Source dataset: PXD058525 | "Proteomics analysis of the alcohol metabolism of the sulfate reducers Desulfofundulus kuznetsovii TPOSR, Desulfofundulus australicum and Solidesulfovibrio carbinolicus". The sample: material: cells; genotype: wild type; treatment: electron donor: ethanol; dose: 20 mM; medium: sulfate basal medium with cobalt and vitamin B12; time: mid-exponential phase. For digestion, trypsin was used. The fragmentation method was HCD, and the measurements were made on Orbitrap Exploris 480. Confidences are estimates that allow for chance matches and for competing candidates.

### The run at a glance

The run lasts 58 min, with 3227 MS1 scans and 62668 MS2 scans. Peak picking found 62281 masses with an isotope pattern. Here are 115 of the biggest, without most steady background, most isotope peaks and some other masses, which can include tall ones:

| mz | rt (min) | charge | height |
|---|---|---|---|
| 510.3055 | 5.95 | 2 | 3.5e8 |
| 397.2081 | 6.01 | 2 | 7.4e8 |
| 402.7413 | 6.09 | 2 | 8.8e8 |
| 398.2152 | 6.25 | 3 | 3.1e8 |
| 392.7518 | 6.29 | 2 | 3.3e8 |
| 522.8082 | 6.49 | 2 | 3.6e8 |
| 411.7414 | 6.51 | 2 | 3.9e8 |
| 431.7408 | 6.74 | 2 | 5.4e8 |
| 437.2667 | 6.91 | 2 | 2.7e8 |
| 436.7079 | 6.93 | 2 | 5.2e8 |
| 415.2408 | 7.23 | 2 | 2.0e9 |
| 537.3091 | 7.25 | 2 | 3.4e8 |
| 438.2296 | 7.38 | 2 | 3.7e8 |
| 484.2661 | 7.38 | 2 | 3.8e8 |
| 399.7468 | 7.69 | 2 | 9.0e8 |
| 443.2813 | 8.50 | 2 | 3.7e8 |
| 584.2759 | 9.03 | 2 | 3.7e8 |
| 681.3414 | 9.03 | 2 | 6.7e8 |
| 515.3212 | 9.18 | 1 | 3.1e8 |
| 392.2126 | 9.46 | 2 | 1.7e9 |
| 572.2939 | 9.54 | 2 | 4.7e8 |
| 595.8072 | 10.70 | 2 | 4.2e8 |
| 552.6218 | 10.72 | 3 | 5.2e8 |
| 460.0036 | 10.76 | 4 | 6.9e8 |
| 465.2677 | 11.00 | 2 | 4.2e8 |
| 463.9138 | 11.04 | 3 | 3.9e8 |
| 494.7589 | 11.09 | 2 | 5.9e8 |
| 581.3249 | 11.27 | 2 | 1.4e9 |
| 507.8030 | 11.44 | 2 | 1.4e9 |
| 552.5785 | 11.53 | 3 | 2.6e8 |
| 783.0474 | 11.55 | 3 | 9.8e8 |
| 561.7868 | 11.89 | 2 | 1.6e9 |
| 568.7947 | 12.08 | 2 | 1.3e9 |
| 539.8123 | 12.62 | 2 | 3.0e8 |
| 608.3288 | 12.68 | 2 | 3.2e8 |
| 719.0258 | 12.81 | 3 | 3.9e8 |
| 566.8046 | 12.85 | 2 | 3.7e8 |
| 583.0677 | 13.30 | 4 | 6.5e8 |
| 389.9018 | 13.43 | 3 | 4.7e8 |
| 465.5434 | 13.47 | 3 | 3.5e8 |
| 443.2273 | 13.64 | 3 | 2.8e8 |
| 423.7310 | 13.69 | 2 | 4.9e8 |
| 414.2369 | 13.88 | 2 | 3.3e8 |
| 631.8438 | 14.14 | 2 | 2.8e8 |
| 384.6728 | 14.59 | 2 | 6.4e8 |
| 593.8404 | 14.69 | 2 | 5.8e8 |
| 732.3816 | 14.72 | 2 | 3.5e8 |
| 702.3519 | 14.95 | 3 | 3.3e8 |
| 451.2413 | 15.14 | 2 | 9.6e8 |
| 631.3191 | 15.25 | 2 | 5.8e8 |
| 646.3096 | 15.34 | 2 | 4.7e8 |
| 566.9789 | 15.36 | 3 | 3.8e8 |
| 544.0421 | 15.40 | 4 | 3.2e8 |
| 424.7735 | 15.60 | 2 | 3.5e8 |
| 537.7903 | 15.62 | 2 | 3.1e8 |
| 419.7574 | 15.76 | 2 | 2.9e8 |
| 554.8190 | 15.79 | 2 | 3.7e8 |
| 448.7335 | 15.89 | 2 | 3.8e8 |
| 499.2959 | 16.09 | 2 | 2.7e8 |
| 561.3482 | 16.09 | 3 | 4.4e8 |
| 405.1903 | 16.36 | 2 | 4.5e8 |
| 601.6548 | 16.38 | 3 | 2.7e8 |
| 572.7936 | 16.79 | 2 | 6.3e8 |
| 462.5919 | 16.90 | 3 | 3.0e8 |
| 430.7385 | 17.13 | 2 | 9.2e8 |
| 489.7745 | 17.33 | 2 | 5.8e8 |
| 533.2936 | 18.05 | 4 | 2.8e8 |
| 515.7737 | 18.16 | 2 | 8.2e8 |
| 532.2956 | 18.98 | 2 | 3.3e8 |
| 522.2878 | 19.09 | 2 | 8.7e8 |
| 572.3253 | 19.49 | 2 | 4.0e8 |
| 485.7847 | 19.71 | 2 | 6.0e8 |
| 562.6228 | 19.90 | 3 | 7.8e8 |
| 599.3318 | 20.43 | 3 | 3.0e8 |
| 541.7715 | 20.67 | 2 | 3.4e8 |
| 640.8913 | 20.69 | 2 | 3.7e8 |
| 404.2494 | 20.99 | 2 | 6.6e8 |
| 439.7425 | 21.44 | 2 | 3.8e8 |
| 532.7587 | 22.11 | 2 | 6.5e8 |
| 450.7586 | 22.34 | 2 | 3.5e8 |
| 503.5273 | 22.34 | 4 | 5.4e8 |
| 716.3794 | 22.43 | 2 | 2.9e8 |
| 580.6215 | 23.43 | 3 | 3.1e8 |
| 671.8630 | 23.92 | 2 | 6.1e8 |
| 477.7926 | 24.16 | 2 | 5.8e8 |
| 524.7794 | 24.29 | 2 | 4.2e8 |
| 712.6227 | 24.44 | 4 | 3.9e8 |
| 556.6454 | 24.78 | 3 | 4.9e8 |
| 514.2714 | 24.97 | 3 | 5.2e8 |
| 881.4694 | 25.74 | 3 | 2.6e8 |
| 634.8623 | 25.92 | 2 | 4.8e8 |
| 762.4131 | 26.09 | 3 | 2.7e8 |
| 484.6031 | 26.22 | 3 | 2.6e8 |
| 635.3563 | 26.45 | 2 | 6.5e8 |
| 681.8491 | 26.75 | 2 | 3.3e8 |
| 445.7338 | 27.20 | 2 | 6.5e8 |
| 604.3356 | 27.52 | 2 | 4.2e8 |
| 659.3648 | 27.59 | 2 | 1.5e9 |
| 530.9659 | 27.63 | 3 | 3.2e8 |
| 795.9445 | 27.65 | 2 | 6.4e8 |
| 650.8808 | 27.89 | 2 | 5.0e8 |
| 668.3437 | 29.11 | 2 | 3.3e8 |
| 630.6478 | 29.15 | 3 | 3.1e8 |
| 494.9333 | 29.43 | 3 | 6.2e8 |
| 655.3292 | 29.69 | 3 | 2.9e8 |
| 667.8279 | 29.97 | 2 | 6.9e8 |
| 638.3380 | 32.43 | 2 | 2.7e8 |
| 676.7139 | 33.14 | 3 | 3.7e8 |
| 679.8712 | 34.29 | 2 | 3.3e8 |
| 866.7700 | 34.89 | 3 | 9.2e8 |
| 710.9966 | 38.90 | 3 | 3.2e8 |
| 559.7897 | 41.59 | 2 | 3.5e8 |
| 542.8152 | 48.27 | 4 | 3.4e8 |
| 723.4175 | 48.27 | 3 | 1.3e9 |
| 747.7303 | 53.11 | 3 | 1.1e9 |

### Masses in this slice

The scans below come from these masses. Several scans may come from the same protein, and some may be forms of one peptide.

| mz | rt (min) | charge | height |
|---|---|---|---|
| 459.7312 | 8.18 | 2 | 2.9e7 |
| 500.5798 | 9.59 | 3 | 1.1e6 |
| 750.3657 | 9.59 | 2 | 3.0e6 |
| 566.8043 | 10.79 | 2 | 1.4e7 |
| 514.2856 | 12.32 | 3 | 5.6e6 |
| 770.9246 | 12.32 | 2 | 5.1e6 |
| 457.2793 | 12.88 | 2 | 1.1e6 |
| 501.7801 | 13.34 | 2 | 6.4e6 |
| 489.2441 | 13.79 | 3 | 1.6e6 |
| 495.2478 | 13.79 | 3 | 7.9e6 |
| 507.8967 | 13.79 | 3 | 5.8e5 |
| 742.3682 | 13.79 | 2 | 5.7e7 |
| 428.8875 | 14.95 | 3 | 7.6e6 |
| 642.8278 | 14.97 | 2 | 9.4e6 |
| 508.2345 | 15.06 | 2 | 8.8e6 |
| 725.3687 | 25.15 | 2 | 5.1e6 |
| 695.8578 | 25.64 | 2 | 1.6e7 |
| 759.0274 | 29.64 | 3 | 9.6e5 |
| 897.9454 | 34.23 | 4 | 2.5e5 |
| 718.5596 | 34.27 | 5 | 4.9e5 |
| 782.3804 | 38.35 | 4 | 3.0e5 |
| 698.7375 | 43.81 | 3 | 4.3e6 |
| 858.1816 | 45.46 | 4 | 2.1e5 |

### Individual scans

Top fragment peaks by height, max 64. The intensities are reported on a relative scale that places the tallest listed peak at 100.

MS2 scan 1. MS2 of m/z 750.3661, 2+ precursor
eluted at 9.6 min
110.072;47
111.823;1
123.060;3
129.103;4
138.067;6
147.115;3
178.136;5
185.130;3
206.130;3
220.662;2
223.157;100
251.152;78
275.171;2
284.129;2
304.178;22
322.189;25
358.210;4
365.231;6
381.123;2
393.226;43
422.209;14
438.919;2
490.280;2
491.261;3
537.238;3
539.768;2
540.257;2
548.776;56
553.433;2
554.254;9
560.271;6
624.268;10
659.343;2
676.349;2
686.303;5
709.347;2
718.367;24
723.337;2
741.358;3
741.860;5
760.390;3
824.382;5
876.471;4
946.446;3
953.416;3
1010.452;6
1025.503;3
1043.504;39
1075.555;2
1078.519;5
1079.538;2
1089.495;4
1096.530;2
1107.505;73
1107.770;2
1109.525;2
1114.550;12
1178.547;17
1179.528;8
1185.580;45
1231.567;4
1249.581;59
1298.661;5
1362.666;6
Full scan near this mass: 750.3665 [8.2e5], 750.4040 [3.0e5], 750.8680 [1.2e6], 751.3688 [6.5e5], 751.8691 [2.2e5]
Plausible peptides:
#1 HIAAPGETVSDM(+15.99)GAK, probability 99%
Source protein: Beta-ketoacyl-[acyl-carrier-protein] synthase III (fabH, A0A4P6HM95, Solidesulfovibrio carbinolicus)
Matched peaks: 110.072 (immonium H); 129.103 (y1-H2O); 147.115 (y1); 185.130 (IA internal); 223.157 (a2); 251.152 (b2); 275.171 (y3); 304.178 (b3-H2O); 322.189 (b3); 358.210 (y4-CH4SO); 365.231 (a4); 393.226 (b4); 422.209 (y4); 490.280 (b5); 537.238 (y5); 539.768 (b11 2+); 554.254 (y11 2+); 560.271 (y6-CH4SO); 624.268 (y6); 659.343 (y7-CH4SO); 676.349 (b7); 718.367 (precursor-CH4SO 2+); 723.337 (y7); 741.358 (precursor-H2O 2+); 741.860 (precursor-NH3 2+); 760.390 (y8-CH4SO); 824.382 (y8); 876.471 (b9); 953.416 (y9); 1010.452 (y10); 1043.504 (y11-CH4SO); 1078.519 (b11); 1089.495 (y11-H2O); 1107.505 (y11); 1114.550 (y12-CH4SO); 1178.547 (y12); 1185.580 (y13-CH4SO); 1231.567 (y13-H2O); 1249.581 (y13); 1298.661 (y14-CH4SO); 1362.666 (y14)

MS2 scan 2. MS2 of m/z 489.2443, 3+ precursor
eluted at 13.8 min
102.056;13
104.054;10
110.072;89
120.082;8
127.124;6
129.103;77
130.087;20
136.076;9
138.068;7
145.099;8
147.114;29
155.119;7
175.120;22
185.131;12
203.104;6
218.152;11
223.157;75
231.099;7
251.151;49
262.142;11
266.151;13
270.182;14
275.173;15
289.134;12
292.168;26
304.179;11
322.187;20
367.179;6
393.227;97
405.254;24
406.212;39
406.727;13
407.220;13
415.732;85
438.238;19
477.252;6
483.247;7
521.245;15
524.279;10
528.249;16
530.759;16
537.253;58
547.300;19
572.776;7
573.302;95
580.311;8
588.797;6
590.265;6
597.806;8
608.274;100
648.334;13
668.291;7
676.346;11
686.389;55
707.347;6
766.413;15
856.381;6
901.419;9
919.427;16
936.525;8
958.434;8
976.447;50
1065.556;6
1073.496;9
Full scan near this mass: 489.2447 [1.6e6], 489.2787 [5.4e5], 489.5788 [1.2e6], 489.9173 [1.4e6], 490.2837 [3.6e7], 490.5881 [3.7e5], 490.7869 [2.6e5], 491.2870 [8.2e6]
Compared with scan 1, this peptide measures about 34.01 Da lighter. Recurring here: that scan's b2, b3, b4, b7, y1 and y3. Moved by the same mass, divided by the ion's charge: that scan's y9 to 919.427, y10 to 976.447, y11 to 1073.496, y11 2+ to 537.253.
Plausible peptides:
#1 HIAAPGET(-18.01)VSDMGAK, probability 90%
Source protein: Beta-ketoacyl-[acyl-carrier-protein] synthase III (fabH, A0A4P6HM95, Solidesulfovibrio carbinolicus)
Matched peaks: 102.056 (immonium E); 104.054 (immonium M); 110.072 (immonium H); 129.103 (y1-H2O); 130.087 (y1-NH3); 147.114 (y1); 185.131 (IA internal); 218.152 (y2); 223.157 (a2); 251.151 (b2); 275.173 (y3); 304.179 (b3-H2O); 322.187 (b3); 393.227 (b4); 406.212 (y4); 483.247 (precursor-H2O 3+); 521.245 (y5); 528.249 (y11-H2O 2+); 530.759 (b11 2+); 537.253 (y11 2+); 547.300 (b6); 572.776 (y12 2+); 590.265 (y6-H2O); 608.274 (y6); 676.346 (b7); 707.347 (y7); 901.419 (y9-H2O); 919.427 (y9); 958.434 (y10-H2O); 976.447 (y10); 1073.496 (y11)

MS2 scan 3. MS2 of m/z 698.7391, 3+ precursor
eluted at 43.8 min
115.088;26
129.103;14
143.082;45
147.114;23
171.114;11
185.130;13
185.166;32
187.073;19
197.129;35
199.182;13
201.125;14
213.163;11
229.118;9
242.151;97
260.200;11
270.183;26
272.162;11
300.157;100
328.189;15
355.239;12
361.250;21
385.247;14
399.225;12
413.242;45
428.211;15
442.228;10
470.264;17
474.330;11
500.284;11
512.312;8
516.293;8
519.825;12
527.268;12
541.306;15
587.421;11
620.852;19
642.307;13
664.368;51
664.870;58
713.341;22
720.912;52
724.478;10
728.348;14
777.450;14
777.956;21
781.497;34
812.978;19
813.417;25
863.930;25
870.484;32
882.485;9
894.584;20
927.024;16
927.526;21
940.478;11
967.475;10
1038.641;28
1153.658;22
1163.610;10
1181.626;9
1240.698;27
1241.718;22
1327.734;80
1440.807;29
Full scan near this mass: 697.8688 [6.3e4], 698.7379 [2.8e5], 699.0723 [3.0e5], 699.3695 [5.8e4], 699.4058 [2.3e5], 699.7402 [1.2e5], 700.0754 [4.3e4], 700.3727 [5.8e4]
Plausible peptides:
#1 AAVIDALLSSDGSLGHLLTIK, probability 99%
Source protein: Beta-ketoacyl-[acyl-carrier-protein] synthase III (fabH, A0A4P6HM95, Solidesulfovibrio carbinolicus)
Matched peaks: 115.088 (a2); 129.103 (y1-H2O); 143.082 (b2); 147.114 (y1); 171.114 (AV internal); 185.130 (AL internal); 185.166 (VI-CO internal); 187.073 (DA internal); 201.125 (LS internal); 213.163 (VI internal); 229.118 (ID internal); 242.151 (b3); 260.200 (y2); 300.157 (IDA internal); 328.189 (VID internal); 355.239 (b4); 361.250 (y3); 385.247 (ALLS internal); 399.225 (AVID internal); 413.242 (IDAL internal); 470.264 (b5); 474.330 (y4); 519.825 (y10 2+); 541.306 (b6); 587.421 (y5); 620.852 (y12 2+); 664.368 (y13 2+); 664.870 (y13 2+ 13C); 720.912 (y14 2+); 724.478 (y6); 777.450 (y15 2+); 777.956 (y15 2+ 13C); 781.497 (y7); 812.978 (y16 2+); 870.484 (y17 2+); 894.584 (y8); 927.024 (y18 2+); 927.526 (y18 2+ 13C); 1038.641 (y10); 1153.658 (y11); 1240.698 (y12); 1327.734 (y13); 1440.807 (y14)

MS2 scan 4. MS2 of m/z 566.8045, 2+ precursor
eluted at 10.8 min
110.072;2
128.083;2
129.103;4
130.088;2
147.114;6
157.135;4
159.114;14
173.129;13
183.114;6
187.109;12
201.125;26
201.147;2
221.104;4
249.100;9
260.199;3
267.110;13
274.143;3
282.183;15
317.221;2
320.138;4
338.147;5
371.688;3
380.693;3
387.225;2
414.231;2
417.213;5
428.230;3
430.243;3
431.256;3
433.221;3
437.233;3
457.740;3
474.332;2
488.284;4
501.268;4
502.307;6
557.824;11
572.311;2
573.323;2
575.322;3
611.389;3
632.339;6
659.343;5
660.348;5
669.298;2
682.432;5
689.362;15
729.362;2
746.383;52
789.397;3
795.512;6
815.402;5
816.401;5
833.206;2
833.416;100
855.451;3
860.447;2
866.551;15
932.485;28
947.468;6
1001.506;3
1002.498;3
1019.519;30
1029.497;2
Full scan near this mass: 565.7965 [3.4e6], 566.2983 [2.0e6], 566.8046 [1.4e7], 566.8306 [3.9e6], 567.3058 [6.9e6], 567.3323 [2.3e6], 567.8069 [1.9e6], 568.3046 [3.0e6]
Plausible peptides:
#1 ISVSGGGSGNGIK, probability 99%
Source protein: Phosphate-binding protein (C3Y92_03205, A0A4P6HGM9, Solidesulfovibrio carbinolicus)
Matched peaks: 129.103 (y1-H2O); 130.088 (y1-NH3); 147.114 (y1); 159.114 (SV-CO internal); 173.129 (a2); 183.114 (b2-H2O); 187.109 (SV internal); 201.125 (b2); 260.199 (y2); 274.143 (SVS internal); 282.183 (b3-H2O); 317.221 (y3); 387.225 (b4); 414.231 (y4-NH3); 417.213 (y10 2+); 431.256 (y4); 457.740 (y11-H2O 2+); 488.284 (y5); 501.268 (b6); 575.322 (y6); 632.339 (y7); 689.362 (y8); 729.362 (y9-NH3); 746.383 (y9); 815.402 (y10-H2O); 816.401 (b10); 833.416 (y10); 932.485 (y11); 1001.506 (y12-H2O); 1002.498 (y12-NH3); 1019.519 (y12)
Probably mixed in: EHALAHTLLK [z=2] - 267.110 (b2); 338.147 (b3); 474.332 (y4); 611.389 (y5); 682.432 (y6); 795.512 (y7); 866.551 (y8)

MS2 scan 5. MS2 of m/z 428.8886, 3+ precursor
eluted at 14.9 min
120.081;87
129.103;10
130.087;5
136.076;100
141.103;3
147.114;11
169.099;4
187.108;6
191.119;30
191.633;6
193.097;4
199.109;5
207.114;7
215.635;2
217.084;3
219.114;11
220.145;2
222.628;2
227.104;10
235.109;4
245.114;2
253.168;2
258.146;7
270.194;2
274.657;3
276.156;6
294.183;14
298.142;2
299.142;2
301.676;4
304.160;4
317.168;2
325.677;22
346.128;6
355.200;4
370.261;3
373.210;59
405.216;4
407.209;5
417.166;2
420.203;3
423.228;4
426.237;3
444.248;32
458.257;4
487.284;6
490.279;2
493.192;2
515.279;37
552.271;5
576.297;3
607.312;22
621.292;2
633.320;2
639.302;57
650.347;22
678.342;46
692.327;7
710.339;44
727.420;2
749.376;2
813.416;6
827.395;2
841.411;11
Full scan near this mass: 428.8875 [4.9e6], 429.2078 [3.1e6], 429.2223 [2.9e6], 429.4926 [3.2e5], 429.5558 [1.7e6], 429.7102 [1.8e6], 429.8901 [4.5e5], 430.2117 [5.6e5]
Plausible peptides:
#1 IRGMGYYAPEK, probability 99%
Source protein: Beta-ketoacyl-[acyl-carrier-protein] synthase III (fabH, A0A4P6HM95, Solidesulfovibrio carbinolicus)
Matched peaks: 129.103 (y1-H2O); 130.087 (y1-NH3); 136.076 (immonium Y); 141.103 (AP-CO internal); 147.114 (y1); 169.099 (AP internal); 187.108 (y3 2+); 199.109 (PE-CO internal); 207.114 (YA-CO internal); 222.628 (y4 2+); 227.104 (PE internal); 235.109 (YA internal); 253.168 (b2-NH3); 258.146 (b5 2+); 270.194 (b2); 276.156 (y2); 298.142 (APE internal); 304.160 (y5 2+); 355.200 (y3-H2O); 373.210 (y3); 426.237 (y4-H2O); 444.248 (y4); 458.257 (b4); 487.284 (a5); 515.279 (b5); 607.312 (y5); 650.347 (a6); 678.342 (b6); 813.416 (a7); 827.395 (y7); 841.411 (b7)

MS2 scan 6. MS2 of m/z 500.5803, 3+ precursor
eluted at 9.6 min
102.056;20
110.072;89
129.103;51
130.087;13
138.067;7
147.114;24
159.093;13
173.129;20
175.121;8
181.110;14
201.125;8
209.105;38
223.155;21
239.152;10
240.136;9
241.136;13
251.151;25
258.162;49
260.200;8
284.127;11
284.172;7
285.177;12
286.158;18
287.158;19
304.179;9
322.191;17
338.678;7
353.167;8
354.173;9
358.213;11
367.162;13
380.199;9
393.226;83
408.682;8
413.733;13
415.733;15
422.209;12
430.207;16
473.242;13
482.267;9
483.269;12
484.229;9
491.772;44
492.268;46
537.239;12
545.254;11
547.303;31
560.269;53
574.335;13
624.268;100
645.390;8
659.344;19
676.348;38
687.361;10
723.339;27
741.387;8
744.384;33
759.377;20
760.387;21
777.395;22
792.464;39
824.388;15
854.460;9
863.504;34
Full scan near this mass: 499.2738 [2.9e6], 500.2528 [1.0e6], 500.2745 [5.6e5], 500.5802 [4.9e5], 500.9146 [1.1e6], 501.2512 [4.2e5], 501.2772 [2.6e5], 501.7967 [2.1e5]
Same neutral mass as scan 1, at another charge and at about the same time. Shared peaks include scan 1's b4, b7, y1, y4, y5, y6, y7 and y8.
Plausible peptides:
#1 HIAAPGETVSDM(+15.99)GAK, probability 99%
Source protein: Beta-ketoacyl-[acyl-carrier-protein] synthase III (fabH, A0A4P6HM95, Solidesulfovibrio carbinolicus)
Matched peaks: 102.056 (immonium E); 110.072 (immonium H); 129.103 (y1-H2O); 130.087 (y1-NH3); 147.114 (y1); 201.125 (y2-NH3); 223.155 (a2); 240.136 (AAP internal); 251.151 (b2); 284.127 (PGE internal); 304.179 (b3-H2O); 322.191 (b3); 338.678 (b7 2+); 353.167 (y7-H2O 2+); 358.213 (y4-CH4SO); 380.199 (b8-H2O 2+); 393.226 (b4); 422.209 (y4); 473.242 (b10-H2O 2+); 537.239 (y5); 545.254 (y11-H2O 2+); 547.303 (b6); 560.269 (y6-CH4SO); 624.268 (y6); 659.344 (y7-CH4SO); 676.348 (b7); 723.339 (y7); 759.377 (b8-H2O); 760.387 (y8-CH4SO); 777.395 (b8); 824.388 (y8)

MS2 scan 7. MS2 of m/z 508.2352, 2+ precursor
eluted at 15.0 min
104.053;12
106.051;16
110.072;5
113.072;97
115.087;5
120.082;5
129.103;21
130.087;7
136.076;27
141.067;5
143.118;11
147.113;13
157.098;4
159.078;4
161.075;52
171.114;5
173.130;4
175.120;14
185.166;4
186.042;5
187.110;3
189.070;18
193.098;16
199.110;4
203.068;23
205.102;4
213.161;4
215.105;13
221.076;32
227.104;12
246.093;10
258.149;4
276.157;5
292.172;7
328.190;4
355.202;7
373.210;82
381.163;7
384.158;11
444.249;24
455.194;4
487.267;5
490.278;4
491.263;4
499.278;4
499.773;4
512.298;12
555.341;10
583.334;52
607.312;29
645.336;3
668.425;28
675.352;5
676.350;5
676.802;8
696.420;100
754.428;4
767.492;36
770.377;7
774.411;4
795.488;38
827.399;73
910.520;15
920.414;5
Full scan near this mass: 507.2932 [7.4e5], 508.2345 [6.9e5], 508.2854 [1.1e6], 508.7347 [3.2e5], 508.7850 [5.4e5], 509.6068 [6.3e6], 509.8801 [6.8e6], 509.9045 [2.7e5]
Relative to scan 5, the neutral mass is about 269.19 Da lighter. The peaks in common include scan 5's y1, y2, y3, y4, y5 and y7. Shifted by that mass: scan 5's b4 to 189.070 (b2 here), b5 to 246.093 (b3 here).
Plausible peptides:
#1 GMGYYAPEK, probability 99%
Source protein: Beta-ketoacyl-[acyl-carrier-protein] synthase III (fabH, A0A4P6HM95, Solidesulfovibrio carbinolicus)
Matched peaks: 104.053 (immonium M); 129.103 (y1-H2O); 130.087 (y1-NH3); 136.076 (immonium Y); 147.113 (y1); 161.075 (a2); 189.070 (b2); 246.093 (b3); 258.149 (y2-H2O); 276.157 (y2); 355.202 (y3-H2O); 373.210 (y3); 384.158 (GYY internal); 444.249 (y4); 455.194 (GYYA internal); 607.312 (y5); 770.377 (y6); 827.399 (y7)

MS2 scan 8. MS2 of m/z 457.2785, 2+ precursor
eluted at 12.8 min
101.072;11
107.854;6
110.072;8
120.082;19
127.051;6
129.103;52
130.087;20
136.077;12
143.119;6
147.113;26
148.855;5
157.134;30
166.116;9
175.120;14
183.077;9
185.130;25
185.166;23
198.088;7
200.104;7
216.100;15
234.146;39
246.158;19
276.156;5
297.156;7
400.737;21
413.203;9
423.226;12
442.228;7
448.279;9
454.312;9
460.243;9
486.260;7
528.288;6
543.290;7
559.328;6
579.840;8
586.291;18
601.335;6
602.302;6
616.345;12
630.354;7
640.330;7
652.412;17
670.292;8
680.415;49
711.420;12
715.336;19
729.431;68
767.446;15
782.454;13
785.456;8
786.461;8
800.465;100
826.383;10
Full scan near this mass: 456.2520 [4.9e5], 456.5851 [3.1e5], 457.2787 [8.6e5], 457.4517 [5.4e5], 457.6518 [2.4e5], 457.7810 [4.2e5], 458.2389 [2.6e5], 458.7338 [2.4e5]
Plausible peptides:
#1 IALRPESK, probability 99%
Source protein: Beta-ketoacyl-[acyl-carrier-protein] synthase III (fabH, A0A4P6HM95, Solidesulfovibrio carbinolicus)
Matched peaks: 129.103 (y1-H2O); 130.087 (y1-NH3); 147.113 (y1); 157.134 (a2); 185.130 (b2); 234.146 (y2); 400.737 (y7 2+); 442.228 (y4-H2O); 448.279 (precursor-H2O 2+); 454.312 (b4); 460.243 (y4); 616.345 (y5); 680.415 (b6); 711.420 (y6-H2O); 729.431 (y6); 767.446 (b7); 782.454 (y7-H2O); 800.465 (y7)

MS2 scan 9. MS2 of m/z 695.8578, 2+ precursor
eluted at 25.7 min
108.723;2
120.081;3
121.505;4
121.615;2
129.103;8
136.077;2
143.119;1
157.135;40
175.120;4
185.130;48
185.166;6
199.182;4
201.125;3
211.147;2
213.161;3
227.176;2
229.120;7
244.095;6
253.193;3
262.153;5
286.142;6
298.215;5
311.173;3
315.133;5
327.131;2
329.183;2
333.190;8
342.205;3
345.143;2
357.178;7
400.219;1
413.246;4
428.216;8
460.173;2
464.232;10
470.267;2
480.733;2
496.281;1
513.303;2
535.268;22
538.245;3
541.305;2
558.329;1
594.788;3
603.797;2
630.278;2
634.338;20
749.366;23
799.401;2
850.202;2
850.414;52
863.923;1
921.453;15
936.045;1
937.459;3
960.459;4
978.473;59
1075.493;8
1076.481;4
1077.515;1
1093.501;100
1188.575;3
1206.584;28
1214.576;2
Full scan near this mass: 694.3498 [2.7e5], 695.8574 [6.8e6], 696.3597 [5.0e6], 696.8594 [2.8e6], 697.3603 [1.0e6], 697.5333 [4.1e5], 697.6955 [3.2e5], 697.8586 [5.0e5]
Plausible peptides:
#1 ALIDGATDVAMASR, probability 99%
Source protein: Phosphate-binding protein (C3Y92_03205, A0A4P6HGM9, Solidesulfovibrio carbinolicus)
Matched peaks: 157.135 (a2); 175.120 (y1); 185.130 (b2); 199.182 (LI-CO internal); 201.125 (ID-CO internal); 227.176 (LI internal); 229.120 (ID internal); 244.095 (DGA internal); 262.153 (y2); 286.142 (IDG internal); 298.215 (b3); 333.190 (y3); 342.205 (LID internal); 345.143 (DGAT internal); 357.178 (IDGA internal); 413.246 (b4); 464.232 (y4); 470.267 (b5); 480.733 (y10-H2O 2+); 513.303 (a6); 535.268 (y5); 538.245 (y11-H2O 2+); 541.305 (b6); 594.788 (y12-H2O 2+); 603.797 (y12 2+); 634.338 (y6); 749.366 (y7); 850.414 (y8); 921.453 (y9); 960.459 (y10-H2O); 978.473 (y10); 1075.493 (y11-H2O); 1076.481 (y11-NH3); 1093.501 (y11); 1188.575 (y12-H2O); 1206.584 (y12)

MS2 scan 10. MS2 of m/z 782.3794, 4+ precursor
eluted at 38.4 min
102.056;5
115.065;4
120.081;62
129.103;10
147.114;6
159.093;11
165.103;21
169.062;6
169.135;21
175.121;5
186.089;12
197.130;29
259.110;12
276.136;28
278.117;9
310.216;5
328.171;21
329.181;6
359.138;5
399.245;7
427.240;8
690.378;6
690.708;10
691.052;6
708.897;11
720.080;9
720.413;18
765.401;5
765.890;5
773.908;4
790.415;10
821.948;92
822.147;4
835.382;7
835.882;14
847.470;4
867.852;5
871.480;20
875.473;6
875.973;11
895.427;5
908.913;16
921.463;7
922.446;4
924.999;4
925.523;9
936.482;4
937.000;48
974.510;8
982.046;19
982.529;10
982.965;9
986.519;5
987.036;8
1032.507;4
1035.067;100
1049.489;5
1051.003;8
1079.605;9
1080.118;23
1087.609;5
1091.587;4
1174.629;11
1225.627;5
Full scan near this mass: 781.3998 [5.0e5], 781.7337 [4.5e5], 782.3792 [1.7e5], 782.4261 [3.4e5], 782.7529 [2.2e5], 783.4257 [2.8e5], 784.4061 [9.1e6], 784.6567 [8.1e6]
Plausible peptides:
#1 GGGSGHPYKLGDAIDEDFFLQMNGPEVFK as its M+1 isotope, probability 90%
Source protein: Beta-ketoacyl-[acyl-carrier-protein] synthase III (fabH, A0A4P6HM95, Solidesulfovibrio carbinolicus)
Matched peaks: 102.056 (immonium E); 120.081 (immonium F); 129.103 (y1-H2O); 147.114 (y1); 197.130 (y3 2+); 790.415 (y7); 835.382 (b17 2+); 835.882 (b17 2+ 13C); 908.913 (b18 2+); 921.463 (y8); 936.482 (b10-H2O); 1049.489 (y18-NH3 2+)

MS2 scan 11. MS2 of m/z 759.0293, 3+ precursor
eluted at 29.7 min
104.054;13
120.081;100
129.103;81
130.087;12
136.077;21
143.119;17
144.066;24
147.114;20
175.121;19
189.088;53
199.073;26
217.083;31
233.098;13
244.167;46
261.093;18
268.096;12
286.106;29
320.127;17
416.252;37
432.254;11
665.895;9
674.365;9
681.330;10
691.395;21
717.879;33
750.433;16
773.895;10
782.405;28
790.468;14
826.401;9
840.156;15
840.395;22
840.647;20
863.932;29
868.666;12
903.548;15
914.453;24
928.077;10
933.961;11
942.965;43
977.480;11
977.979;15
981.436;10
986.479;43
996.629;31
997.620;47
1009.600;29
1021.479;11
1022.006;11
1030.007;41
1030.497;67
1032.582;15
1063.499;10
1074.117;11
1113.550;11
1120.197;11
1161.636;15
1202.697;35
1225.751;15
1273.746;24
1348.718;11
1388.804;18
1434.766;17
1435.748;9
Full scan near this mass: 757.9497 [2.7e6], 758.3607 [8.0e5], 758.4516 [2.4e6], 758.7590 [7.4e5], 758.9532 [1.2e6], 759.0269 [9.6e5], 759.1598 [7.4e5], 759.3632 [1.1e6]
Plausible peptides:
#1 DTSSGTYESWEELVMKKER, probability 99%
Source protein: Phosphate-binding protein (C3Y92_03205, A0A4P6HGM9, Solidesulfovibrio carbinolicus)
Matched peaks: 104.054 (immonium M); 136.077 (immonium Y); 175.121 (y1); 189.088 (a2); 199.073 (b2-H2O); 217.083 (b2); 286.106 (b3-H2O); 432.254 (y3); 674.365 (y10 2+); 691.395 (y5); 717.879 (y11 2+); 773.895 (y12-NH3 2+); 782.405 (y12 2+); 790.468 (y6); 863.932 (y13 2+); 903.548 (y7); 914.453 (y14 2+); 933.961 (y15-H2O 2+); 942.965 (y15 2+); 977.480 (y16-H2O 2+); 977.979 (y16-NH3 2+); 986.479 (y16 2+); 1021.479 (y17-NH3 2+); 1030.007 (y17 2+); 1032.582 (y8); 1161.636 (y9); 1434.766 (y11)

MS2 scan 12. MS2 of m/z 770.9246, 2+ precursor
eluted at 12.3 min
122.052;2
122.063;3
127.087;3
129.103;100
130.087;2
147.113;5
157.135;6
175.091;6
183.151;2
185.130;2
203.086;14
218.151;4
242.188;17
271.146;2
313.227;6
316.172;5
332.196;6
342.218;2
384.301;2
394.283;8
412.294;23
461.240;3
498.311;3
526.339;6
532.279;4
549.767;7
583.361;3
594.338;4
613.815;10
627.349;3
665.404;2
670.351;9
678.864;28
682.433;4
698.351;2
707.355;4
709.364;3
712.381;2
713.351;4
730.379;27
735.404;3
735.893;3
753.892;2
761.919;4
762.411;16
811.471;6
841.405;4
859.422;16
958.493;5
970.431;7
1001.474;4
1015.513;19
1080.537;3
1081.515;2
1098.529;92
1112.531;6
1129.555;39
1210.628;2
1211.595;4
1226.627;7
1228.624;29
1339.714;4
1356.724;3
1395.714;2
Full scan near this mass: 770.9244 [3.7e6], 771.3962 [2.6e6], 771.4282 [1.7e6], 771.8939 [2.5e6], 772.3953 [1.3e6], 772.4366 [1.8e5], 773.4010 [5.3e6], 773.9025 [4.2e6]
Plausible peptides:
#1 ALKVNGVEPTAENAK, probability 99%
Source protein: Phosphate-binding protein (C3Y92_03205, A0A4P6HGM9, Solidesulfovibrio carbinolicus)
Matched peaks: 129.103 (y1-H2O); 130.087 (y1-NH3); 147.113 (y1); 157.135 (a2); 185.130 (b2); 218.151 (y2); 242.188 (LK internal); 313.227 (b3); 332.196 (y3); 342.218 (KVN internal); 384.301 (a4); 394.283 (b4-H2O); 412.294 (b4); 461.240 (y4); 526.339 (b5); 532.279 (y5); 583.361 (b6); 665.404 (b7-NH3); 670.351 (y13-NH3 2+); 678.864 (y13 2+); 682.433 (b7); 713.351 (y7-NH3); 730.379 (y7); 735.404 (y14 2+); 761.919 (precursor-H2O 2+); 762.411 (precursor-NH3 2+); 811.471 (b8); 841.405 (y8-H2O); 859.422 (y8); 958.493 (y9); 1015.513 (y10); 1112.531 (y11-NH3); 1129.555 (y11); 1210.628 (y12-H2O); 1211.595 (y12-NH3); 1228.624 (y12); 1356.724 (y13)
Probably mixed in: AMLKPYEDRGYAK [z=2] - 203.086 (b2); 316.172 (b3); 594.338 (y5); 709.364 (y6); 1001.474 (y8); 1098.529 (y9); 1226.627 (y10); 1339.714 (y11)

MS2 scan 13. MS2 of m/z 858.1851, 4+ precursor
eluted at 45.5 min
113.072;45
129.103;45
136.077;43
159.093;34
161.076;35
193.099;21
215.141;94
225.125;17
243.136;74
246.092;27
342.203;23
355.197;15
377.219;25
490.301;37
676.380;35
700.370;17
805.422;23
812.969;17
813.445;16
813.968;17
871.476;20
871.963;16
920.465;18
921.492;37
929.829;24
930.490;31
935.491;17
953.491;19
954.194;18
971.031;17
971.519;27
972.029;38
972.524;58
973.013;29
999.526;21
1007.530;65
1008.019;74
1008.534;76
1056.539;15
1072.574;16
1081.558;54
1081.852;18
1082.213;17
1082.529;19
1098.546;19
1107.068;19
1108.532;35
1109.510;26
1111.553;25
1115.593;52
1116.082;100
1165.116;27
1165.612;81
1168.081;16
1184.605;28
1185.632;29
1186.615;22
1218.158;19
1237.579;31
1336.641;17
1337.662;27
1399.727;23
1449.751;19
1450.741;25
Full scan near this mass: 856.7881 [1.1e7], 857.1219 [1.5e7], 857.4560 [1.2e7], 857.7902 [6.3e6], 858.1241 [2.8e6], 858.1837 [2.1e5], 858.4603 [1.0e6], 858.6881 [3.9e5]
Plausible peptides:
#1 GMGYYAPEKVLTNADLEKIVETSDEWITTR, probability 90%
Source protein: Beta-ketoacyl-[acyl-carrier-protein] synthase III (fabH, A0A4P6HM95, Solidesulfovibrio carbinolicus)
Matched peaks: 136.077 (immonium Y); 159.093 (immonium W); 161.076 (a2); 246.092 (b3); 342.203 (IVE internal); 355.197 (PEK internal); 377.219 (y3); 490.301 (y4); 676.380 (y5); 805.422 (y6); 920.465 (y7); 929.829 (y24 3+); 953.491 (y25 3+); 1108.532 (y9); 1237.579 (y10); 1336.641 (y11); 1449.751 (y12)

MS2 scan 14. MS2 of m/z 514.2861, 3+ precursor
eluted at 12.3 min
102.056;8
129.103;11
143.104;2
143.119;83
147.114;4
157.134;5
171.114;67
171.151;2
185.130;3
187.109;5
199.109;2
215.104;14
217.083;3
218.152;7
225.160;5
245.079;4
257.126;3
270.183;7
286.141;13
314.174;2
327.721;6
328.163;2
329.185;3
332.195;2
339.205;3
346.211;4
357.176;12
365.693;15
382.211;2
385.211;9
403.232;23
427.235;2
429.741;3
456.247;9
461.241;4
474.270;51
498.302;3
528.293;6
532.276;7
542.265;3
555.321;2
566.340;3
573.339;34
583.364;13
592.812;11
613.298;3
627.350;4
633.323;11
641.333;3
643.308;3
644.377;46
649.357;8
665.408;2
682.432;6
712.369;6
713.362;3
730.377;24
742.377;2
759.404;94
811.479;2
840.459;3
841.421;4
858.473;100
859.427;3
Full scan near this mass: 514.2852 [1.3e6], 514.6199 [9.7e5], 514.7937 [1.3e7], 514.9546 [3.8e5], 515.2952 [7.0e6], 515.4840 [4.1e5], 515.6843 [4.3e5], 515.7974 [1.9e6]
The same neutral mass as scan 12, in a different charge state and at about the same time. Shared peaks include scan 12's b8, y1, y2, y3, y4, y5, y7 and y8.
Plausible peptides:
#1 ALKVNGVEPTAENAK, probability 99%
Source protein: Phosphate-binding protein (C3Y92_03205, A0A4P6HGM9, Solidesulfovibrio carbinolicus)
Matched peaks: 102.056 (immonium E); 129.103 (y1-H2O); 147.114 (y1); 157.134 (a2); 185.130 (b2); 218.152 (y2); 332.195 (y3); 357.176 (y7-NH3 2+); 365.693 (y7 2+); 461.241 (y4); 532.276 (y5); 566.340 (b6-NH3); 583.364 (b6); 633.323 (y6); 665.408 (b7-NH3); 682.432 (b7); 712.369 (y7-H2O); 713.362 (y7-NH3); 730.377 (y7); 811.479 (b8); 841.421 (y8-H2O); 859.427 (y8)
Probably mixed in: AVVDAVAGQAK [z=2] - 171.114 (b2); 270.183 (b3); 346.211 (y3); 385.211 (b4); 403.232 (y4); 456.247 (b5); 474.270 (y5); 555.321 (b6); 573.339 (y6); 644.377 (y7); 759.404 (y8); 858.473 (y9)

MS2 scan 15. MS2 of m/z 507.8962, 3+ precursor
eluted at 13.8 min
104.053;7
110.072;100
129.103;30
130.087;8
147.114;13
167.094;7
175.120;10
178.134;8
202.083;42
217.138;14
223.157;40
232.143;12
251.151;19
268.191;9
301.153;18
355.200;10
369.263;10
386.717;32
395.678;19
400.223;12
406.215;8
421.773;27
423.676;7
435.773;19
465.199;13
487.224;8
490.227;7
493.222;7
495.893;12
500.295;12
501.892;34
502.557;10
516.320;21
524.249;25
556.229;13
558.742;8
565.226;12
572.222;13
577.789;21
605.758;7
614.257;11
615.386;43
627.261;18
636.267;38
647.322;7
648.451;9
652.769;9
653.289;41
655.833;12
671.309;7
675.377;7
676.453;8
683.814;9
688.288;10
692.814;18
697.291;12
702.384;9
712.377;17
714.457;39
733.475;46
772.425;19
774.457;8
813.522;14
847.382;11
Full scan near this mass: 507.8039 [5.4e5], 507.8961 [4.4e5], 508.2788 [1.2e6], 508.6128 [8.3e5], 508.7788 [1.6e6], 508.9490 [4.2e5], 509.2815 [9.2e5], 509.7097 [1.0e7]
Against scan 1, this peptide measures about 21.95 Da heavier. The peaks in common include that scan's b2 and y1. Moved by the same mass, divided by the ion's charge: that scan's y11 2+ to 565.226.
Plausible peptides:
#1 HIAAPGETVSDMGAK + a calcium ion in place of two protons (+37.947 Da) (site open), probability 90%
Source protein: Beta-ketoacyl-[acyl-carrier-protein] synthase III (fabH, A0A4P6HM95, Solidesulfovibrio carbinolicus)
Matched peaks: 104.053 (immonium M); 110.072 (immonium H); 129.103 (y1-H2O); 130.087 (y1-NH3); 147.114 (y1); 223.157 (a2); 251.151 (b2); 406.215 (y4); 423.676 (y8 2+); 501.892 (precursor-H2O 3+); 556.229 (y11-H2O 2+); 558.742 (b11 2+); 565.226 (y11 2+); 627.261 (y13-H2O 2+); 636.267 (y13 2+); 652.769 (b13 2+); 683.814 (y14-H2O 2+); 688.288 (b14 2+); 692.814 (y14 2+)

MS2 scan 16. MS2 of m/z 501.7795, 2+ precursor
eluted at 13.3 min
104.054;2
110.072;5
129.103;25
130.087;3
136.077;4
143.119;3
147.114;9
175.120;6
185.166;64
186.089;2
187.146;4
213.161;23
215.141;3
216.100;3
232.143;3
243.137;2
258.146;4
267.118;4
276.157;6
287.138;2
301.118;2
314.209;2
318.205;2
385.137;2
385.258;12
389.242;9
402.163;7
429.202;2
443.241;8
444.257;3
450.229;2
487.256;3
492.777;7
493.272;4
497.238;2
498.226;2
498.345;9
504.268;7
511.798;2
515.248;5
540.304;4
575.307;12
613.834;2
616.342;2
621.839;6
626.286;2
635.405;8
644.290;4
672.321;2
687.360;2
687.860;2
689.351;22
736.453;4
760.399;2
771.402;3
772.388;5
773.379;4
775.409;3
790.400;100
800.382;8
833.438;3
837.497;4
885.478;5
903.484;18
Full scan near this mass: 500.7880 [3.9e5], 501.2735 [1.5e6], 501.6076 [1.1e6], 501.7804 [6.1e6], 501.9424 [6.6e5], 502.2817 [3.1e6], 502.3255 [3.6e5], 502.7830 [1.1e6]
Plausible peptides:
#1 VLTNADLEK, probability 99%
Source protein: Beta-ketoacyl-[acyl-carrier-protein] synthase III (fabH, A0A4P6HM95, Solidesulfovibrio carbinolicus)
Matched peaks: 129.103 (y1-H2O); 130.087 (y1-NH3); 147.114 (y1); 185.166 (a2); 186.089 (NA internal); 187.146 (LT-CO internal); 213.161 (b2); 215.141 (LT internal); 216.100 (TN internal); 243.137 (LE internal); 258.146 (y2-H2O); 276.157 (y2); 287.138 (TNA internal); 301.118 (NAD internal); 314.209 (b3); 389.242 (y3); 402.163 (TNAD internal); 429.202 (ADLE internal); 443.241 (y8-H2O 2+); 492.777 (precursor-H2O 2+); 493.272 (precursor-NH3 2+); 504.268 (y4); 575.307 (y5); 672.321 (y6-NH3); 689.351 (y6); 772.388 (y7-H2O); 773.379 (y7-NH3); 790.400 (y7); 885.478 (y8-H2O); 903.484 (y8)
Probably mixed in: KMYGGQTTHLPLR [z=3] - 175.120 (y1); 385.258 (y3); 498.345 (y4); 635.405 (y5); 736.453 (y6); 837.497 (y7)

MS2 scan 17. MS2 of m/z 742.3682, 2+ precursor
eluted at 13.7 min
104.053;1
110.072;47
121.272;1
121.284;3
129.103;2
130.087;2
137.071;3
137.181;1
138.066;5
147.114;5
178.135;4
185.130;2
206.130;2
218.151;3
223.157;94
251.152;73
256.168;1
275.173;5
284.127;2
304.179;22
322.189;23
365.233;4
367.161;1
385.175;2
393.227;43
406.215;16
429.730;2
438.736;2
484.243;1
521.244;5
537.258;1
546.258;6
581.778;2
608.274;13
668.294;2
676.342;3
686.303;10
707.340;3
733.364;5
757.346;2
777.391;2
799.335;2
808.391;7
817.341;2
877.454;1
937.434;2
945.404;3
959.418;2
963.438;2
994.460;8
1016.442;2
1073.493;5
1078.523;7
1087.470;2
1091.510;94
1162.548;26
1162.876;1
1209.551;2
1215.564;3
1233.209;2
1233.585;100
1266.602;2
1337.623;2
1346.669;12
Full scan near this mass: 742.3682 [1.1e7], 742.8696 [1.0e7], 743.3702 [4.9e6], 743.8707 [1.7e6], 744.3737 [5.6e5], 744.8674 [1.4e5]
Relative to scan 1, this peptide measures about 16.00 Da lighter. Shared peaks include scan 1's b2, b3, b4, b7, b11, y1 and y3. Moved by the same mass: scan 1's y4 to 406.215, y5 to 521.244, y6 to 608.274, y7 to 707.340, y8 to 808.391.
Plausible peptides:
#1 HIAAPGETVSDMGAK, probability 99%
Source protein: Beta-ketoacyl-[acyl-carrier-protein] synthase III (fabH, A0A4P6HM95, Solidesulfovibrio carbinolicus)
Matched peaks: 104.053 (immonium M); 110.072 (immonium H); 129.103 (y1-H2O); 130.087 (y1-NH3); 147.114 (y1); 185.130 (IA internal); 218.151 (y2); 223.157 (a2); 251.152 (b2); 256.168 (IAA internal); 275.173 (y3); 284.127 (PGE internal); 304.179 (b3-H2O); 322.189 (b3); 365.233 (a4); 385.175 (PGET internal); 393.227 (b4); 406.215 (y4); 429.730 (b9-H2O 2+); 438.736 (b9 2+); 484.243 (PGETV internal); 521.244 (y5); 537.258 (y11-H2O 2+); 546.258 (y11 2+); 581.778 (y12 2+); 608.274 (y6); 676.342 (b7); 707.340 (y7); 733.364 (precursor-H2O 2+); 777.391 (b8); 808.391 (y8); 937.434 (y9); 994.460 (y10); 1073.493 (y11-H2O); 1078.523 (b11); 1091.510 (y11); 1162.548 (y12); 1215.564 (y13-H2O); 1233.585 (y13); 1337.623 (b14); 1346.669 (y14)

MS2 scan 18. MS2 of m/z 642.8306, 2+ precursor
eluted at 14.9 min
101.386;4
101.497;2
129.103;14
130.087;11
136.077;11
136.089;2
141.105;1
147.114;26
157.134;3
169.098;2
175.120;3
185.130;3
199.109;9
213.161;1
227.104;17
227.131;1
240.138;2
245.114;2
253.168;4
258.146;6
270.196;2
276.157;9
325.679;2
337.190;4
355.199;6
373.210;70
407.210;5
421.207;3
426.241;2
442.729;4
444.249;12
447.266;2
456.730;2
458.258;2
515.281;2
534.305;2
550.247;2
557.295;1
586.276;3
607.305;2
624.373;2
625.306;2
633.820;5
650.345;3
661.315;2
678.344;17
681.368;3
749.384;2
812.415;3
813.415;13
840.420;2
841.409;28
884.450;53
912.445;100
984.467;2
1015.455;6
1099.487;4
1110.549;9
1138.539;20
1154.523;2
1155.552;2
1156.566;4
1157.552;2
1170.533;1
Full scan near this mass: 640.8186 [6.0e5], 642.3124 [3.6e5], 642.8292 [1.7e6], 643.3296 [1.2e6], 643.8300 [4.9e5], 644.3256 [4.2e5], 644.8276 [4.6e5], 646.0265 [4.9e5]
Same neutral mass as scan 5, in a different charge state and at about the same time. The peaks in common include that scan's b5, b5 2+, b6, b7, y1, y2, y3 and y4.
Plausible peptides:
#1 IRGMGYYAPEK, probability 99%
Source protein: Beta-ketoacyl-[acyl-carrier-protein] synthase III (fabH, A0A4P6HM95, Solidesulfovibrio carbinolicus)
Matched peaks: 129.103 (y1-H2O); 130.087 (y1-NH3); 136.077 (immonium Y); 141.105 (AP-CO internal); 147.114 (y1); 169.098 (AP internal); 199.109 (PE-CO internal); 227.104 (PE internal); 253.168 (b2-NH3); 258.146 (b5 2+); 270.196 (b2); 276.157 (y2); 355.199 (y3-H2O); 373.210 (y3); 421.207 (b7 2+); 426.241 (y4-H2O); 444.249 (y4); 456.730 (b8 2+); 458.258 (b4); 515.281 (b5); 633.820 (precursor-H2O 2+); 650.345 (a6); 661.315 (b6-NH3); 678.344 (b6); 813.415 (a7); 841.409 (b7); 884.450 (a8); 912.445 (b8); 1015.455 (y9); 1110.549 (a10); 1138.539 (b10)

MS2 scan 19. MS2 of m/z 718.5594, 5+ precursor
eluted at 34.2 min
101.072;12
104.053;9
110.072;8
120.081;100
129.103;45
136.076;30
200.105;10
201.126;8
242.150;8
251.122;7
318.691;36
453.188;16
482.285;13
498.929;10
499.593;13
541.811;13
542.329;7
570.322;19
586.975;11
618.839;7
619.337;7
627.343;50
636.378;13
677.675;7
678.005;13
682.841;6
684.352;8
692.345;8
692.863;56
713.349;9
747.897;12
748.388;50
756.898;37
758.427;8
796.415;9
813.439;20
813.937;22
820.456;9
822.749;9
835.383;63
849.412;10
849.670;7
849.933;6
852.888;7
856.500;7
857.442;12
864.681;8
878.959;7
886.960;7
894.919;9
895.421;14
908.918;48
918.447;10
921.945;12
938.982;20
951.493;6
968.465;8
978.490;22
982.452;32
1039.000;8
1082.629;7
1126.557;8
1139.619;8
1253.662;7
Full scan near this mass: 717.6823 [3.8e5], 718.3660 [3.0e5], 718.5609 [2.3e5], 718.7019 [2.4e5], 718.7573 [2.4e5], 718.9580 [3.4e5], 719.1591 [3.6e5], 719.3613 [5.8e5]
Plausible peptides:
#1 GGGSGHPYKLGDAIDEDFFLQMNGPEVFKHAVR, probability 90%
Source protein: Beta-ketoacyl-[acyl-carrier-protein] synthase III (fabH, A0A4P6HM95, Solidesulfovibrio carbinolicus)
Matched peaks: 101.072 (immonium Q); 104.053 (immonium M); 110.072 (immonium H); 120.081 (immonium F); 136.076 (immonium Y); 242.150 (LQ internal); 453.188 (b6); 482.285 (y4); 541.811 (y9 2+); 570.322 (y10 2+); 618.839 (y11-NH3 2+); 619.337 (y11-NH3 2+ 13C); 627.343 (y11 2+); 684.352 (y12-NH3 2+); 692.863 (y12 2+); 713.349 (b15 2+); 747.897 (y13-H2O 2+); 748.388 (y13-NH3 2+); 756.898 (y13 2+); 813.439 (y14 2+); 813.937 (y14 2+ 13C); 835.383 (b17 2+); 886.960 (y15 2+); 908.918 (b18 2+); 951.493 (y16-H2O 2+); 982.452 (b19 2+); 1039.000 (b20 2+); 1082.629 (y9); 1126.557 (b12); 1139.619 (y10); 1253.662 (y11)

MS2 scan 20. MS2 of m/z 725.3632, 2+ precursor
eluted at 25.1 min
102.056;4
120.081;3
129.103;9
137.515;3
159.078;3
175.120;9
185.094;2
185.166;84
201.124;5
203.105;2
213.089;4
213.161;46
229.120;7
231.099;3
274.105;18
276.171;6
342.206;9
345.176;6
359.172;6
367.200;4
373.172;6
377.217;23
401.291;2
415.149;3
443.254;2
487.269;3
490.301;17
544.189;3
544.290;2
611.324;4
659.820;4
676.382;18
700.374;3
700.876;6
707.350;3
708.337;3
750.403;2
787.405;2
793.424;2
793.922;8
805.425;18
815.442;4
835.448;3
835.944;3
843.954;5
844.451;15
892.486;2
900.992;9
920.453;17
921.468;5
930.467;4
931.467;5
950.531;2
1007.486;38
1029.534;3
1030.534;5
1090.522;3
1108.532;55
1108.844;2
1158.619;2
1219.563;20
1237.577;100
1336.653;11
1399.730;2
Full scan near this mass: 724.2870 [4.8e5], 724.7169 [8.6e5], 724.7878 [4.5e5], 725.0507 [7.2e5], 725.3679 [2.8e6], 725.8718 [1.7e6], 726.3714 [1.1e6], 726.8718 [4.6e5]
Against scan 13, this peptide measures about 1980.00 Da lighter. Shared peaks include that scan's y3, y4, y5, y6, y7, y9, y10 and y11.
Plausible peptides:
#1 IVETSDEWITTR, probability 90%
Source protein: Beta-ketoacyl-[acyl-carrier-protein] synthase III (fabH, A0A4P6HM95, Solidesulfovibrio carbinolicus)
Matched peaks: 102.056 (immonium E); 175.120 (y1); 185.094 (TT-H2O internal); 185.166 (a2); 201.124 (VE-CO internal); 203.105 (TT internal); 213.089 (ET-H2O internal); 213.161 (b2); 229.120 (VE internal); 231.099 (ET internal); 276.171 (y2); 342.206 (b3); 377.217 (y3); 443.254 (b4); 490.301 (y4); 659.820 (y11-H2O 2+); 676.382 (y5); 805.425 (y6); 920.453 (y7); 1007.486 (y8); 1090.522 (y9-H2O); 1108.532 (y9); 1219.563 (y10-H2O); 1237.577 (y10); 1336.653 (y11)
Probably mixed in: TGDVITSVGGQKVDNANDLLR [z=3] - 159.078 (b2); 274.105 (b3); 373.172 (b4); 401.291 (y3); 815.442 (y7); 930.467 (y8); 1029.534 (y9); 1399.730 (y13)

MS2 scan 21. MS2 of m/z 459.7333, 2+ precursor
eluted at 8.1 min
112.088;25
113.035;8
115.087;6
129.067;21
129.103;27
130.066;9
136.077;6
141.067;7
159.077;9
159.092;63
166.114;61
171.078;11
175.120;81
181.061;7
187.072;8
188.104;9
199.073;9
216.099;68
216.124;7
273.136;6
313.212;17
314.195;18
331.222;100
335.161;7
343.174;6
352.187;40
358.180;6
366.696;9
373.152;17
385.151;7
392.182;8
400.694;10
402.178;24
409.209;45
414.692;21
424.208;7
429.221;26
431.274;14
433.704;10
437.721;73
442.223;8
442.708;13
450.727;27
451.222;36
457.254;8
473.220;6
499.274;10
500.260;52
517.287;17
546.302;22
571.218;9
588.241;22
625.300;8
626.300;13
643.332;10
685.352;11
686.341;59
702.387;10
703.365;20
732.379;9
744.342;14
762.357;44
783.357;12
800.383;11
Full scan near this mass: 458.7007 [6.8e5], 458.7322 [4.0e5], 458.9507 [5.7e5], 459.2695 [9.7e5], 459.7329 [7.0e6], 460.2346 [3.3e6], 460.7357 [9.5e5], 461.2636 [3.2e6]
Plausible peptides:
#1 TNWADRR, probability 99%
Source protein: Beta-ketoacyl-[acyl-carrier-protein] synthase III (fabH, A0A4P6HM95, Solidesulfovibrio carbinolicus)
Matched peaks: 112.088 (immonium R-NH3); 159.077 (AD-CO internal); 159.092 (immonium W); 175.120 (y1); 187.072 (AD internal); 188.104 (a2); 199.073 (b2-NH3); 216.099 (b2); 313.212 (y2-H2O); 314.195 (y2-NH3); 331.222 (y2); 343.174 (ADR internal); 352.187 (y5 2+); 373.152 (WAD internal); 385.151 (b3-NH3); 400.694 (y6-NH3 2+); 402.178 (b3); 409.209 (y6 2+); 429.221 (y3-NH3); 450.727 (precursor-H2O 2+); 451.222 (precursor-NH3 2+); 473.220 (b4); 499.274 (y4-H2O); 500.260 (y4-NH3); 517.287 (y4); 571.218 (b5-NH3); 588.241 (b5); 685.352 (y5-H2O); 686.341 (y5-NH3); 703.365 (y5); 744.342 (b6); 800.383 (y6-NH3)

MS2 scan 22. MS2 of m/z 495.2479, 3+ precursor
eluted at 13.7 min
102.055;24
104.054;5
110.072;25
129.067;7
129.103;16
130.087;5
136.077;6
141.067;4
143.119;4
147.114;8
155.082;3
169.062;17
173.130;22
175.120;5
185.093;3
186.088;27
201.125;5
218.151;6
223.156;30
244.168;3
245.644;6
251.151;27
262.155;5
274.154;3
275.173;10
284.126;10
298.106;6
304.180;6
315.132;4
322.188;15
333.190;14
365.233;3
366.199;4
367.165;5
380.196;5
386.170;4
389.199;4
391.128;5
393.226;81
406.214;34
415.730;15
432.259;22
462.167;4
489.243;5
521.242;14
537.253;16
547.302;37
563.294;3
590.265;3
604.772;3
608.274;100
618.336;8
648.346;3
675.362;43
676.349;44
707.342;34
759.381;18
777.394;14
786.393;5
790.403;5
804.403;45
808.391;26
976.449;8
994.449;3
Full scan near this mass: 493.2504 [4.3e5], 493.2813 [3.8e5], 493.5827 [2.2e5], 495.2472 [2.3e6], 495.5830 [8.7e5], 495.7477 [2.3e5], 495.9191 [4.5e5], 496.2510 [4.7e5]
The same neutral mass as scan 17, at another charge and at about the same time. Shared peaks include scan 17's y2, y3, y4, y5, y6, y7, y8 and y10.
Plausible peptides:
#1 HIAAPGETVSDMGAK, probability 99%
Source protein: Beta-ketoacyl-[acyl-carrier-protein] synthase III (fabH, A0A4P6HM95, Solidesulfovibrio carbinolicus)
Matched peaks: 102.055 (immonium E); 104.054 (immonium M); 110.072 (immonium H); 129.067 (GA internal); 129.103 (y1-H2O); 130.087 (y1-NH3); 147.114 (y1); 155.082 (PG internal); 201.125 (y2-NH3); 218.151 (y2); 223.156 (a2); 245.644 (b5 2+); 251.151 (b2); 274.154 (b6 2+); 275.173 (y3); 284.126 (PGE internal); 304.180 (b3-H2O); 322.188 (b3); 365.233 (a4); 380.196 (b8-H2O 2+); 389.199 (b8 2+); 391.128 (SDMG internal); 393.226 (b4); 406.214 (y4); 489.243 (precursor-H2O 3+); 521.242 (y5); 537.253 (y11-H2O 2+); 547.302 (b6); 590.265 (y6-H2O); 608.274 (y6); 648.346 (a7); 676.349 (b7); 707.342 (y7); 759.381 (b8-H2O); 777.394 (b8); 808.391 (y8); 976.449 (y10-H2O); 994.449 (y10)

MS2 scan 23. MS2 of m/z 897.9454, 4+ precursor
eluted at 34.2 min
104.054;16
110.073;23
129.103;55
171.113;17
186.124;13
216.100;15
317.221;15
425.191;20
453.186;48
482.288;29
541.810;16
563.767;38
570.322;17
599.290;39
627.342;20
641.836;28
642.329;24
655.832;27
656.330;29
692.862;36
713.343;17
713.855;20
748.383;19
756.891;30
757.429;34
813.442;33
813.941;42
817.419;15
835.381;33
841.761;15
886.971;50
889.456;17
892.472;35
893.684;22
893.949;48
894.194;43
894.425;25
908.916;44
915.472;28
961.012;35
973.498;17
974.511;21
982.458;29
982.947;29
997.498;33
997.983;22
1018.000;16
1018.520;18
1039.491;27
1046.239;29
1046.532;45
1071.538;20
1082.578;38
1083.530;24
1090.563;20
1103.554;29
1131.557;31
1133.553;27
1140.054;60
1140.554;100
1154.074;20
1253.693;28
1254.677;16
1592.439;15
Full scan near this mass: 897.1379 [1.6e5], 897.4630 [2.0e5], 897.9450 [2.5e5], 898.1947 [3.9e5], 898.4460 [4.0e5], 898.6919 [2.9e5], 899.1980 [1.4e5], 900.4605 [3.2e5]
The same neutral mass as scan 19, at another charge and at about the same time. Recurring here: that scan's y4, y9 2+, y10 2+, y11 2+, y12 2+, y13 2+, y14 2+ and y15 2+.
Plausible peptides:
#1 GGGSGHPYKLGDAIDEDFFLQMNGPEVFKHAVR, probability 90%
Source protein: Beta-ketoacyl-[acyl-carrier-protein] synthase III (fabH, A0A4P6HM95, Solidesulfovibrio carbinolicus)
Matched peaks: 104.054 (immonium M); 110.073 (immonium H); 425.191 (a6); 453.186 (b6); 482.288 (y4); 541.810 (y9 2+); 563.767 (b12 2+); 570.322 (y10 2+); 599.290 (b13 2+); 627.342 (y11 2+); 655.832 (b14 2+); 656.330 (b14 2+ 13C); 692.862 (y12 2+); 713.343 (b15 2+); 748.383 (y13-NH3 2+); 756.891 (y13 2+); 813.442 (y14 2+); 813.941 (y14 2+ 13C); 835.381 (b17 2+); 886.971 (y15 2+); 893.684 (precursor-NH3 4+); 908.916 (b18 2+); 982.458 (b19 2+); 1018.000 (y17 2+); 1131.557 (y19-NH3 2+); 1140.054 (y19 2+); 1140.554 (y19 2+ 13C); 1253.693 (y11)

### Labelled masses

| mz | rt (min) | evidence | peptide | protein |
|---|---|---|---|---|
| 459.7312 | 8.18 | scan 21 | TNWADRR | fabH |
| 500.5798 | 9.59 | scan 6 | HIAAPGETVSDM(+15.99)GAK | fabH |
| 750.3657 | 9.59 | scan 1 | HIAAPGETVSDM(+15.99)GAK | fabH |
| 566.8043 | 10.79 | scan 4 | ISVSGGGSGNGIK | Phosphate-binding protein (A0A4P6HGM9) |
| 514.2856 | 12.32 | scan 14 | ALKVNGVEPTAENAK | Phosphate-binding protein (A0A4P6HGM9) |
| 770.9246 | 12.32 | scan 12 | ALKVNGVEPTAENAK | Phosphate-binding protein (A0A4P6HGM9) |
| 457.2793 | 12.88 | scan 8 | IALRPESK | fabH |
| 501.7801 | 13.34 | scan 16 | VLTNADLEK | fabH |
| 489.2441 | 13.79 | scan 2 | HIAAPGET(-18.01)VSDMGAK | fabH |
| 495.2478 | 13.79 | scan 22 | HIAAPGETVSDMGAK | fabH |
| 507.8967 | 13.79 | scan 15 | HIAAPGETVSDMGAK with a calcium ion in place of two protons (+37.947 Da); the site is not settled | fabH |
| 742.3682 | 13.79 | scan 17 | HIAAPGETVSDMGAK | fabH |
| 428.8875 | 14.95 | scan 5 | IRGMGYYAPEK | fabH |
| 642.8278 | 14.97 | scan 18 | IRGMGYYAPEK | fabH |
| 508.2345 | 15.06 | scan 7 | GMGYYAPEK | fabH |
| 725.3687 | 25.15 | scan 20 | IVETSDEWITTR | fabH |
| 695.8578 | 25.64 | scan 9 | ALIDGATDVAMASR | Phosphate-binding protein (A0A4P6HGM9) |
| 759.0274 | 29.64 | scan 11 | DTSSGTYESWEELVMKKER | Phosphate-binding protein (A0A4P6HGM9) |
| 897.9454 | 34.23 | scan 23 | GGGSGHPYKLGDAIDEDFFLQMNGPEVFKHAVR | fabH |
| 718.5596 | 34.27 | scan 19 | GGGSGHPYKLGDAIDEDFFLQMNGPEVFKHAVR | fabH |
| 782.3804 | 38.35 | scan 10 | GGGSGHPYKLGDAIDEDFFLQMNGPEVFK as its M+1 isotope | fabH |
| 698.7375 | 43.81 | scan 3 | AAVIDALLSSDGSLGHLLTIK | fabH |
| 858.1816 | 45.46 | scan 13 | GMGYYAPEKVLTNADLEKIVETSDEWITTR | fabH |

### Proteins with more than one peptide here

- Scans 1, 2, 3, 5, 6, 7, 8, 10, 13, 15, 16, 17, 18, 19, 20, 21, 22 and 23: 11 peptides of Beta-ketoacyl-[acyl-carrier-protein] synthase III (fabH, A0A4P6HM95, Solidesulfovibrio carbinolicus). These scans cover residues 7-38, 45-59, 128-135, 148-154 and 178-231 of its 330 residues.
- Scans 4, 9, 11, 12 and 14: 4 peptides of Phosphate-binding protein (C3Y92_03205, A0A4P6HGM9, Solidesulfovibrio carbinolicus). These scans cover residues 52-78, 149-167 and 206-220 of its 267 residues.